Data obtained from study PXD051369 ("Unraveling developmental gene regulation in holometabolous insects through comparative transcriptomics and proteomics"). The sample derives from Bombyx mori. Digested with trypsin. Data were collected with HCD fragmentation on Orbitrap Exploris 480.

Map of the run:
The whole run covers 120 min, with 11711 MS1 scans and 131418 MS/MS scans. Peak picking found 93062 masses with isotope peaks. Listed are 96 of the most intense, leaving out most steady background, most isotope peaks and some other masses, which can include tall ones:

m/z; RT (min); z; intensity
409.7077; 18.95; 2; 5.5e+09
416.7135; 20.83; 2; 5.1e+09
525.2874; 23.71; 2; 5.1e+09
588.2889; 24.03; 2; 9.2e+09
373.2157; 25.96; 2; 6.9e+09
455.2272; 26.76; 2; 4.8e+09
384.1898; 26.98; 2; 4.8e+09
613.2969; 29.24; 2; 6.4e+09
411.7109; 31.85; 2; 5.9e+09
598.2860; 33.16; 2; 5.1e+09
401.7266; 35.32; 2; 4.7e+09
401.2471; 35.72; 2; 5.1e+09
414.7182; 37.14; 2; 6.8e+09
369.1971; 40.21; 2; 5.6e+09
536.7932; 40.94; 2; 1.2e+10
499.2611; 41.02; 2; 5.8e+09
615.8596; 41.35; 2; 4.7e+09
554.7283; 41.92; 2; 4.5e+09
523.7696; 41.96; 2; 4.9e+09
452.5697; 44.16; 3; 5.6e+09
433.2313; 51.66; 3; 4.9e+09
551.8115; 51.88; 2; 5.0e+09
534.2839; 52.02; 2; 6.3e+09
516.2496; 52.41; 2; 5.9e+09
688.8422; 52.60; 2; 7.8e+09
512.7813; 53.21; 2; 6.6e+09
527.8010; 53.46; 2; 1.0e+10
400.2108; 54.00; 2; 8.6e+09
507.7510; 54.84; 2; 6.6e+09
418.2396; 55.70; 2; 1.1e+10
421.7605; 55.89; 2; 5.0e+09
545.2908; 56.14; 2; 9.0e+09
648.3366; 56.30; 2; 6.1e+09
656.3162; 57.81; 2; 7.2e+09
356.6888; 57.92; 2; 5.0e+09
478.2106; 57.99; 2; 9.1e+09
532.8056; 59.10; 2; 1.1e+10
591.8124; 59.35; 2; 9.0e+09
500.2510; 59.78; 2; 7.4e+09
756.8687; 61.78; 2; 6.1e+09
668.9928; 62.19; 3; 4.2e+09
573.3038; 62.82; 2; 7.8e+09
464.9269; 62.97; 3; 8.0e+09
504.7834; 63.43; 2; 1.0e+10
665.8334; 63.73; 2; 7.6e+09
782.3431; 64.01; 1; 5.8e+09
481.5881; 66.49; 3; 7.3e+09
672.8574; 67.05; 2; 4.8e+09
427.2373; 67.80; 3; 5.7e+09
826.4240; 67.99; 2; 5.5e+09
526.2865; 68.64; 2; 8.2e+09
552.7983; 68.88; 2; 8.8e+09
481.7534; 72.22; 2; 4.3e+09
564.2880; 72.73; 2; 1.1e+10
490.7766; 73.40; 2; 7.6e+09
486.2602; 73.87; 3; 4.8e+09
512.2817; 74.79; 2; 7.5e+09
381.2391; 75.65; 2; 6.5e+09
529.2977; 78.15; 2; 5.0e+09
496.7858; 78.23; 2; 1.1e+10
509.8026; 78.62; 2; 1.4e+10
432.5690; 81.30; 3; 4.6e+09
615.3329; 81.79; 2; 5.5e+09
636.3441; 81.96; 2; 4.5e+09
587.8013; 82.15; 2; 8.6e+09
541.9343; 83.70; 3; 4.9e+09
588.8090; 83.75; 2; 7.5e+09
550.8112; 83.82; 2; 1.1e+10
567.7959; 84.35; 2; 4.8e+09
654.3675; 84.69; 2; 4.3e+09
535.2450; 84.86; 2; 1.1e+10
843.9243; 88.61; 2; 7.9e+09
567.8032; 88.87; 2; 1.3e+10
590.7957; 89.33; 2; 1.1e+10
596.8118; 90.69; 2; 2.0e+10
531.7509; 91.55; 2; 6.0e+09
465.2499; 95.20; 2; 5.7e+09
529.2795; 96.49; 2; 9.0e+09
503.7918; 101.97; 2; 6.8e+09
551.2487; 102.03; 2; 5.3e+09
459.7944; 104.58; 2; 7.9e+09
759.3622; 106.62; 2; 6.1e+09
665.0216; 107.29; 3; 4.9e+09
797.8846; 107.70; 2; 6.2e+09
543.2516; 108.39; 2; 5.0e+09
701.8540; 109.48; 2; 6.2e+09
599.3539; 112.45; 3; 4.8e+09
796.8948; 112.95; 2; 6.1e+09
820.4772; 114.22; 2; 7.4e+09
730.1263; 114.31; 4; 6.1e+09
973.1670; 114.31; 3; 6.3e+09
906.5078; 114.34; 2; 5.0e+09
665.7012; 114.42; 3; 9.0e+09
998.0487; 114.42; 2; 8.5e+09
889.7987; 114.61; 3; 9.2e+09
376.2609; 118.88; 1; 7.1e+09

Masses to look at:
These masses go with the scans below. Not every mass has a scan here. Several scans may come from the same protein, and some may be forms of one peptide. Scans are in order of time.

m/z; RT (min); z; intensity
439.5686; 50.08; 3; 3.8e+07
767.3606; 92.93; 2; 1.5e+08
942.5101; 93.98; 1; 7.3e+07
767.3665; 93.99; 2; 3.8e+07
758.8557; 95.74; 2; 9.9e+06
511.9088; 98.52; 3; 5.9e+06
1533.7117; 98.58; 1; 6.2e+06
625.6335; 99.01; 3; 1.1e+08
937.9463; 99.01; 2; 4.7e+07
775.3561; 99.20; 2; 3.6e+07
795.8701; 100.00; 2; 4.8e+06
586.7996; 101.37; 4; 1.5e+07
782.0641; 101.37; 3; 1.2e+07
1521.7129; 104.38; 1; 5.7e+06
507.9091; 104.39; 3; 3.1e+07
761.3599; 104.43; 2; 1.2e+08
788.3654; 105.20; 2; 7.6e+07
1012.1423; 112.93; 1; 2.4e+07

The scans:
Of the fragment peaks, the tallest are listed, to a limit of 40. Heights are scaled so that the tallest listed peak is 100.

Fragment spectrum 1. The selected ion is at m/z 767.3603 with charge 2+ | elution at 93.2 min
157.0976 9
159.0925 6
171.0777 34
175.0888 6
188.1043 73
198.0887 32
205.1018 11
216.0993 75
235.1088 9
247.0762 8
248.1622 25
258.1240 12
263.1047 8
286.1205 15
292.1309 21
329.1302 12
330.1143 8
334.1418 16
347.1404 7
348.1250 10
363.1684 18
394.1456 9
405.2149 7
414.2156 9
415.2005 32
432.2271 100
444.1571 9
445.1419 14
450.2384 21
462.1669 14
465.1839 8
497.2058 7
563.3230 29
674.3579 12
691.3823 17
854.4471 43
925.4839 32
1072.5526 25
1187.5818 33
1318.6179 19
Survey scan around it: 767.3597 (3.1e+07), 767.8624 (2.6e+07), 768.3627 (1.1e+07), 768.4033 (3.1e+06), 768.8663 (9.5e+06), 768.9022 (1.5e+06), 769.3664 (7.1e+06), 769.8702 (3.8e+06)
Annotation: 159.0925 immonium W; 188.1043 a2; 198.0887 b2-H2O; 216.0993 b2; 235.1088 AY internal; 247.0762 MD internal; 248.1622 y2; 263.1047 DF internal; 292.1309 YQ internal; 329.1302 b3-H2O; 330.1143 b3-NH3; 334.1418 DFA internal; 347.1404 b3; 348.1250 TMD internal; 363.1684 AYQ internal; 394.1456 MDF internal; 405.2149 YQL internal; 432.2271 y3-H2O; 444.1571 b4-H2O; 445.1419 b4-NH3; 450.2384 y3; 462.1669 b4; 465.1839 MDFA internal; 497.2058 DFAY internal; 563.3230 y4; 674.3579 y5-NH3; 691.3823 y5; 854.4471 y6; 925.4839 y7; 1072.5526 y8; 1187.5818 y9; 1318.6179 y10
Putative peptide: NTMDFAYQLW[+15.9949]TK [0.90]

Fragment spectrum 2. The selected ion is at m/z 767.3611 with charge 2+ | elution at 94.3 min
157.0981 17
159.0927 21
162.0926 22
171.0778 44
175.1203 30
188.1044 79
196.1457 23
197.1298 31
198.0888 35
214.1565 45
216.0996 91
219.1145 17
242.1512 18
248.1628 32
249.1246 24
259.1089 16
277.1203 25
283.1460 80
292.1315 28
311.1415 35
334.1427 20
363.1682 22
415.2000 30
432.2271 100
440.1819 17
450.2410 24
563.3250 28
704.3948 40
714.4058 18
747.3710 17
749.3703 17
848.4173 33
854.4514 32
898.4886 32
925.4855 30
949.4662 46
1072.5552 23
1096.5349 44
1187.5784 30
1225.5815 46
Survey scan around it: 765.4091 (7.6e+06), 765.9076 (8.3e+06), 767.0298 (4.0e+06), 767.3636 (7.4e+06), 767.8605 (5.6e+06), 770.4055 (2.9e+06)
The same precursor as scan 1. The peaks in common include scan 1's b2, y2, y3, y4, y6, y7, y8 and y9.
Annotation: 159.0927 immonium W; 188.1044 a2; 198.0888 b2-H2O; 216.0996 b2; 248.1628 y2; 334.1427 DFA internal; 363.1682 AYQ internal; 432.2271 y3-H2O; 450.2410 y3; 563.3250 y4; 854.4514 y6; 925.4855 y7; 1072.5552 y8; 1187.5784 y9
Putative peptide: NTMDFAYQLW[+15.9949]TK [0.90]

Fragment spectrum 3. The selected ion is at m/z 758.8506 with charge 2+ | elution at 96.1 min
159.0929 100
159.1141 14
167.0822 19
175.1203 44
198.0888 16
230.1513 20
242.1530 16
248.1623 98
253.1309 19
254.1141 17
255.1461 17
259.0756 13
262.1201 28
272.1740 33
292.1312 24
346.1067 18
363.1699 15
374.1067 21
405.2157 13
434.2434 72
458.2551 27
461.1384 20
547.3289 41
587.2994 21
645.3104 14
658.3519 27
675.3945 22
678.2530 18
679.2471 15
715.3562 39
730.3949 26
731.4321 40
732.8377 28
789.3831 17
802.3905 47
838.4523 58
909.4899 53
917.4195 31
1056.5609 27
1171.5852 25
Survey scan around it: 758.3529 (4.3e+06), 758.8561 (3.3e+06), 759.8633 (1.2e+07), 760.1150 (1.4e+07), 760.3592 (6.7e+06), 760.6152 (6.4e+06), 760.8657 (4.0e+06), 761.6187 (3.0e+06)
Annotation: 159.0929 immonium W; 230.1513 y2-H2O; 242.1530 QL internal; 248.1623 y2; 292.1312 YQ internal; 346.1067 b3; 363.1699 AYQ internal; 405.2157 YQL internal; 434.2434 y3; 461.1384 b4; 547.3289 y4; 675.3945 y5; 679.2471 b6; 838.4523 y6; 909.4899 y7; 1056.5609 y8; 1171.5852 y9
Putative peptide: N[-17.0265]TM[+15.9949]DFAYQLWTK [0.75]

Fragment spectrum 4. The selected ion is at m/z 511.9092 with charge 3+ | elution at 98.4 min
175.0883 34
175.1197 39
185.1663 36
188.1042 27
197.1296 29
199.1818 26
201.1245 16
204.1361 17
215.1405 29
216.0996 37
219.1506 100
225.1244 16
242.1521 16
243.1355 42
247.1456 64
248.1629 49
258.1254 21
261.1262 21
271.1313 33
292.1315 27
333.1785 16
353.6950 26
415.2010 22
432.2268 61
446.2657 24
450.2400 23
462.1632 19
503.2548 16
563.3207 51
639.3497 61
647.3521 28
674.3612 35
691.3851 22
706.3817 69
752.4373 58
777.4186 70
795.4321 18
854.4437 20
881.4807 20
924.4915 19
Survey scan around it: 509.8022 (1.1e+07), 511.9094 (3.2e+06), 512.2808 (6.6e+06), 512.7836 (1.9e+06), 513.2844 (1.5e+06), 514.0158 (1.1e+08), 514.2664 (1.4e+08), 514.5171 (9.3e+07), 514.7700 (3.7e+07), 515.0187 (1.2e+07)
The same neutral mass as scan 1, at another charge, but 5 min later. The peaks in common include scan 1's b2, b4, y2, y3, y4, y5 and y6.
Annotation: 188.1042 a2; 216.0996 b2; 248.1629 y2; 432.2268 y3-H2O; 450.2400 y3; 462.1632 b4; 563.3207 y4; 674.3612 y5-NH3; 691.3851 y5; 854.4437 y6
Putative peptide: NTMDFAYQLW[+15.9949]TK [0.90]

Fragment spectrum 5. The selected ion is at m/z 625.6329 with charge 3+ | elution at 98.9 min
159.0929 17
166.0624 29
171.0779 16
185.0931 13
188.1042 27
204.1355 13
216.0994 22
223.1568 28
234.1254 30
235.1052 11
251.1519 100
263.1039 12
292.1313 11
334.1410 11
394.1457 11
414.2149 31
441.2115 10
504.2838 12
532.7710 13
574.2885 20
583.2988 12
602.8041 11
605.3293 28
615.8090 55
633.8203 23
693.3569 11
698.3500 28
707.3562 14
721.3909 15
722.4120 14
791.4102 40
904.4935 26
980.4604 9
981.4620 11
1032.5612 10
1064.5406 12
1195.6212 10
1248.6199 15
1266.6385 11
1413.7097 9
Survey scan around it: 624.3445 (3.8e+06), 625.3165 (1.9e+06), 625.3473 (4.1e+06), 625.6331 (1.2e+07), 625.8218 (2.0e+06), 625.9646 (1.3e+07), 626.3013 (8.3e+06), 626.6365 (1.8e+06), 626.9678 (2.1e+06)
Against scan 2, the neutral mass is about 341.17 Da heavier. Recurring here: scan 2's b2. Shifted by that mass: that scan's y3 to 791.4102 (y6 here), y4 to 904.4935 (y7 here), y6 to 1195.6212 (y9 here), y7 to 1266.6385 (y10 here), y8 to 1413.7097 (y11 here).
Annotation: 159.0929 immonium W; 188.1042 a2; 204.1355 y2; 216.0994 b2; 334.1410 DFA internal; 394.1457 MDF internal; 504.2838 y4; 605.3293 y5; 633.8203 y10++; 698.3500 y11-H2O++; 707.3562 y11++; 791.4102 y6; 904.4935 y7; 1032.5612 y8; 1195.6212 y9; 1248.6199 y10-H2O; 1266.6385 y10; 1413.7097 y11
Putative peptide: NTMDFAYQLWTK[+57.0215]DGK [0.55] or NTMDFAYQLWTKDGK[+57.0215] [0.10] or NTMDFAYQLWTKD[+57.0215]GK [0.10]

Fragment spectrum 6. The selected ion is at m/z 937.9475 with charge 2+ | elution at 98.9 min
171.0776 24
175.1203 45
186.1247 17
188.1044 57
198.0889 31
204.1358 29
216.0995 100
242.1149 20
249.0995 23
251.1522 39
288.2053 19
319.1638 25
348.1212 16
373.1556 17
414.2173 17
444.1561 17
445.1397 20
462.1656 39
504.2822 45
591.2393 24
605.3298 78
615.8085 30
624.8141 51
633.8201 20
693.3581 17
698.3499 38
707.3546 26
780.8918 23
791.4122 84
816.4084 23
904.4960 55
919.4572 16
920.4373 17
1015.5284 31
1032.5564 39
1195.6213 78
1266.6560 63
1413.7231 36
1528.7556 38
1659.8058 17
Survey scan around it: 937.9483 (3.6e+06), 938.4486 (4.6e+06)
Relative to scan 2, this peptide measures about 341.17 Da heavier. Recurring here: that scan's b2. Shifted by that mass: scan 2's y3 to 791.4122 (y6 here), y4 to 904.4960 (y7 here), y6 to 1195.6213 (y9 here), y7 to 1266.6560 (y10 here), y8 to 1413.7231 (y11 here).
Annotation: 186.1247 y2-H2O; 188.1044 a2; 198.0889 b2-H2O; 204.1358 y2; 216.0995 b2; 319.1638 y3; 444.1561 b4-H2O; 445.1397 b4-NH3; 462.1656 b4; 504.2822 y4; 605.3298 y5; 791.4122 y6; 904.4960 y7; 1015.5284 y8-NH3; 1032.5564 y8; 1195.6213 y9; 1266.6560 y10; 1413.7231 y11; 1528.7556 y12; 1659.8058 y13
Putative peptide: NTMDFAYQLWTK[+57.0215]DGK [0.90]

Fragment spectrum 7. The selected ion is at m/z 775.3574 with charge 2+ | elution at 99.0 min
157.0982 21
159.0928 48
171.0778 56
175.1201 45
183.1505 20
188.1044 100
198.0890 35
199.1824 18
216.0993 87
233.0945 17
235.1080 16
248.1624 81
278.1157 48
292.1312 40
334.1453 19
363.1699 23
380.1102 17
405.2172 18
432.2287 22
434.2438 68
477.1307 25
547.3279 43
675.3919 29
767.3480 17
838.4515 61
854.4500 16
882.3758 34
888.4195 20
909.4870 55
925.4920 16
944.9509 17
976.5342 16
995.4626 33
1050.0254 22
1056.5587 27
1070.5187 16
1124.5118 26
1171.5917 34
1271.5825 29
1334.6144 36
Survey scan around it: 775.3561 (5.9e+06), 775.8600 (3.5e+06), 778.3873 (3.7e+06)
Annotation: nothing assigned
Putative peptide: no reliable match

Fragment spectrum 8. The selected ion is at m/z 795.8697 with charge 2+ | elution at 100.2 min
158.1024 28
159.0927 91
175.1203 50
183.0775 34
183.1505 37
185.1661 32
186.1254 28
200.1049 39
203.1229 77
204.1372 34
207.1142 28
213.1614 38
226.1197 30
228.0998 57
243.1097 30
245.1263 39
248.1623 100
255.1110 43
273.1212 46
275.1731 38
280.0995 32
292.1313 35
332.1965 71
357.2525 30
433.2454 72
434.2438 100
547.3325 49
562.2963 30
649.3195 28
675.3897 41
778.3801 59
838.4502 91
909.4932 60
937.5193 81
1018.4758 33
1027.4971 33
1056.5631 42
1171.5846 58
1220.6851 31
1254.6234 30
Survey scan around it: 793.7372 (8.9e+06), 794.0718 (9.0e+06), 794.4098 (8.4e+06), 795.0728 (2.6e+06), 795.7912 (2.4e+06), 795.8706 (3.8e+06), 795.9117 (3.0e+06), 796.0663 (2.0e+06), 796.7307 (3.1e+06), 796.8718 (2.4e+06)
Annotation: 159.0927 immonium W; 245.1263 a2; 248.1623 y2; 255.1110 b2-H2O; 273.1212 b2; 434.2438 y3; 547.3325 y4; 675.3897 y5; 838.4502 y6; 909.4932 y7; 1056.5631 y8; 1171.5846 y9; 1254.6234 y10-CH4SO
Putative peptide: [+57.0215]-NTM[+15.9949]DFAYQLWTK [0.70]

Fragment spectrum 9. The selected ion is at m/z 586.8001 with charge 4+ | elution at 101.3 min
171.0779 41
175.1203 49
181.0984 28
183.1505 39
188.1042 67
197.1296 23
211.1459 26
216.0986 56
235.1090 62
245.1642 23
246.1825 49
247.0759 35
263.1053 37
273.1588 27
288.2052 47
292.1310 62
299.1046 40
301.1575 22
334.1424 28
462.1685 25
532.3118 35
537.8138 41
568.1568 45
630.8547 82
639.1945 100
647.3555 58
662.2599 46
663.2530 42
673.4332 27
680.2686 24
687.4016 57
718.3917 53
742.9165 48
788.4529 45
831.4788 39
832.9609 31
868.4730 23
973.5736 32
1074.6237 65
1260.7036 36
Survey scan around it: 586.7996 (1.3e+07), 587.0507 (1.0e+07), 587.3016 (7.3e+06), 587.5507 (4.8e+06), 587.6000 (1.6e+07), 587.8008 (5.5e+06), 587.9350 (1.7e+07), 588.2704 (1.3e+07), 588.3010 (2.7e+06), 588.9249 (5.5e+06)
Against scan 6, the neutral mass is about 469.29 Da heavier. The peaks in common include scan 6's b2 and b4. Shifted by that mass: scan 6's y2 to 673.4332 (y6 here), y3 to 788.4529 (y7 here), y4 to 973.5736 (y8 here), y5 to 1074.6237 (y9 here), y6 to 1260.7036 (y10 here).
Annotation: 188.1042 a2; 216.0986 b2; 235.1090 AY internal; 246.1825 y2; 247.0759 MD internal; 263.1053 DF internal; 292.1310 YQ internal; 334.1424 DFA internal; 462.1685 b4; 537.8138 y9++; 630.8547 y10++; 662.2599 b6-H2O; 663.2530 b6-NH3; 673.4332 y6; 680.2686 b6; 687.4016 y11++; 742.9165 y12-NH3++; 788.4529 y7; 832.9609 y13++; 868.4730 y14++; 973.5736 y8; 1074.6237 y9; 1260.7036 y10
Putative peptide: NTMDFAYQLWTK[+57.0215]DGKEIVK [0.85]

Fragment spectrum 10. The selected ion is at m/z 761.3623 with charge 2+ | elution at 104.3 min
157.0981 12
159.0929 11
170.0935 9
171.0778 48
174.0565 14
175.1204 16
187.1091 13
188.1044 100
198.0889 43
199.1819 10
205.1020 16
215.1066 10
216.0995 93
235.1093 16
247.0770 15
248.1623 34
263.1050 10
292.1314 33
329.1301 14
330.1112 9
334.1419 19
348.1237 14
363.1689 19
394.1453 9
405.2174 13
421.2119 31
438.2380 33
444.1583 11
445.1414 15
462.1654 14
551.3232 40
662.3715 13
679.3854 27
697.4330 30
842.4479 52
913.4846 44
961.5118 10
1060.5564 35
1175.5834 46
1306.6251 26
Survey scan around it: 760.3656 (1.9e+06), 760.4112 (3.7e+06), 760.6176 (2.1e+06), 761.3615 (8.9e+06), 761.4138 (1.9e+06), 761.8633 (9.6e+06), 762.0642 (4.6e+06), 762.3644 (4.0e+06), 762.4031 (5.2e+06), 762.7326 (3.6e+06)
Against scan 4, the neutral mass is about 12.00 Da lighter. Shared peaks include scan 4's b2, b4 and y2. Moved by the same mass: scan 4's y3 to 438.2380, y4 to 551.3232, y5 to 679.3854, y6 to 842.4479.
Annotation: 159.0929 immonium W; 188.1044 a2; 198.0889 b2-H2O; 216.0995 b2; 235.1093 AY internal; 247.0770 MD internal; 248.1623 y2; 263.1050 DF internal; 292.1314 YQ internal; 329.1301 b3-H2O; 330.1112 b3-NH3; 334.1419 DFA internal; 348.1237 TMD internal; 363.1689 AYQ internal; 394.1453 MDF internal; 405.2174 YQL internal; 421.2119 y3-NH3; 438.2380 y3; 444.1583 b4-H2O; 445.1414 b4-NH3; 462.1654 b4; 551.3232 y4; 679.3854 y5; 842.4479 y6; 913.4846 y7; 1060.5564 y8; 1175.5834 y9; 1306.6251 y10
Putative peptide: NTMDFAYQLW[+3.9949]TK [0.90]

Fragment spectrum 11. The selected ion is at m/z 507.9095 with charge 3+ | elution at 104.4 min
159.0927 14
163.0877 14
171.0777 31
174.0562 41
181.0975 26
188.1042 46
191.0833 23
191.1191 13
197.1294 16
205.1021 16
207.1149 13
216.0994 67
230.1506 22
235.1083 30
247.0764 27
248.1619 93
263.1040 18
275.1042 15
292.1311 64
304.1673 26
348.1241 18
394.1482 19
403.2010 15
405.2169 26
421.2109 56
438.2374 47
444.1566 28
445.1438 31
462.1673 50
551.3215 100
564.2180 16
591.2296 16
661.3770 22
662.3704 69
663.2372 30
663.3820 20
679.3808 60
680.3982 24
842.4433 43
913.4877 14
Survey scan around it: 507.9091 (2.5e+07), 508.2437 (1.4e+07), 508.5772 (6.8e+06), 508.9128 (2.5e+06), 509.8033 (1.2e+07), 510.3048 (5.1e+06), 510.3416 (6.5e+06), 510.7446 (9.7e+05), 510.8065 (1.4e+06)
The same neutral mass as scan 10, in a different charge state and at about the same time. Recurring here: scan 10's b2, b4, y2, y3, y4, y5, y6 and y7.
Annotation: 159.0927 immonium W; 188.1042 a2; 207.1149 AY-CO internal; 216.0994 b2; 230.1506 y2-H2O; 235.1083 AY internal; 247.0764 MD internal; 248.1619 y2; 263.1040 DF internal; 292.1311 YQ internal; 304.1673 LW[+3.9949] internal; 348.1241 TMD internal; 394.1482 MDF internal; 405.2169 YQL internal; 421.2109 y3-NH3; 438.2374 y3; 444.1566 b4-H2O; 445.1438 b4-NH3; 462.1673 b4; 551.3215 y4; 591.2296 b5-H2O; 661.3770 y5-H2O; 679.3808 y5; 842.4433 y6; 913.4877 y7
Putative peptide: NTMDFAYQLW[+3.9949]TK [0.90]

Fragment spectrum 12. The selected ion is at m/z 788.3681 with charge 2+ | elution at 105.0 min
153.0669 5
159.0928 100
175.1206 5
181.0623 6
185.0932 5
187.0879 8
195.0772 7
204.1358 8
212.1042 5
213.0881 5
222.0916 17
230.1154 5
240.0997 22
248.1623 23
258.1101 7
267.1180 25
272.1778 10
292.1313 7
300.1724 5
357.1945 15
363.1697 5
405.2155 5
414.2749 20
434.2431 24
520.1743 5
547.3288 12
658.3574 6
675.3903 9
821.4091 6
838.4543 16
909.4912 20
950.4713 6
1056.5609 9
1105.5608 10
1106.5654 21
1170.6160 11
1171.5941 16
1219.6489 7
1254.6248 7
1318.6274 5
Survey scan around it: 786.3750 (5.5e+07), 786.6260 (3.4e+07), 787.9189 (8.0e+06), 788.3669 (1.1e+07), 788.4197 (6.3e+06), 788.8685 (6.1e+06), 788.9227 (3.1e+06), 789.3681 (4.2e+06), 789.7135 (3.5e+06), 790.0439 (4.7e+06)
Compared with scan 1, this peptide measures about 42.02 Da heavier. Recurring here: scan 1's y2 and y10. Moved by the same mass: scan 1's b2 to 258.1101.
Annotation: 159.0928 immonium W; 230.1154 a2; 240.0997 b2-H2O; 248.1623 y2; 258.1101 b2; 272.1778 LW-CO internal; 292.1313 YQ internal; 300.1724 LW internal; 363.1697 AYQ internal; 405.2155 YQL internal; 434.2431 y3; 520.1743 b4; 547.3288 y4; 658.3574 y5-NH3; 675.3903 y5; 838.4543 y6; 909.4912 y7; 1056.5609 y8; 1171.5941 y9; 1254.6248 y10-CH4SO; 1318.6274 y10
Putative peptide: [+42.0106]-NTM[+15.9949]DFAYQLWTK [0.85]

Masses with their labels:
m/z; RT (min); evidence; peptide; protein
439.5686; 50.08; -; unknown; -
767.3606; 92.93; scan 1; NTMDFAYQLW[+15.9949]TK; Low molecular mass lipoprotein PBMHP-6 (P09334)
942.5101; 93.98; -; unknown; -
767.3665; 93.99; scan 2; NTMDFAYQLW[+15.9949]TK; Low molecular mass lipoprotein PBMHP-6 (P09334)
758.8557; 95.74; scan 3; N[-17.0265]TM[+15.9949]DFAYQLWTK (uncertain); Low molecular mass lipoprotein PBMHP-6 (P09334), if the peptide is right
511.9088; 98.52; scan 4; NTMDFAYQLW[+15.9949]TK; Low molecular mass lipoprotein PBMHP-6 (P09334)
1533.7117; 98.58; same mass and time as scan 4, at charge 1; NTMDFAYQLW[+15.9949]TK; Low molecular mass lipoprotein PBMHP-6 (P09334)
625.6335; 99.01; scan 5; NTMDFAYQLWTK[+57.0215]DGK (uncertain); Low molecular mass lipoprotein PBMHP-6 (P09334), if the peptide is right
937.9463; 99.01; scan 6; NTMDFAYQLWTK[+57.0215]DGK; Low molecular mass lipoprotein PBMHP-6 (P09334)
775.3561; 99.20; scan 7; unknown; -
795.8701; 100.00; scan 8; [+57.0215]-NTM[+15.9949]DFAYQLWTK (uncertain); Low molecular mass lipoprotein PBMHP-6 (P09334), if the peptide is right
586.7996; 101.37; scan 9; NTMDFAYQLWTK[+57.0215]DGKEIVK; Low molecular mass lipoprotein PBMHP-6 (P09334)
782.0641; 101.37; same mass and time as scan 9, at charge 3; NTMDFAYQLWTK[+57.0215]DGKEIVK; Low molecular mass lipoprotein PBMHP-6 (P09334)
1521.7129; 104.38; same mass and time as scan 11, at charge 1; NTMDFAYQLW[+3.9949]TK; Low molecular mass lipoprotein PBMHP-6 (P09334)
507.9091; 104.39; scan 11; NTMDFAYQLW[+3.9949]TK; Low molecular mass lipoprotein PBMHP-6 (P09334)
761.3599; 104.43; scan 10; NTMDFAYQLW[+3.9949]TK; Low molecular mass lipoprotein PBMHP-6 (P09334)
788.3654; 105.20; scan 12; [+42.0106]-NTM[+15.9949]DFAYQLWTK; Low molecular mass lipoprotein PBMHP-6 (P09334)
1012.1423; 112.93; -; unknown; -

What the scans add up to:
- Scans 1, 2, 4, 6, 9, 10, 11 and 12: 3 peptides of Low molecular mass lipoprotein PBMHP-6 (P09334). These scans cover residues 75-93 of its 256 residues. Scans 3, 5 and 8 may belong here too.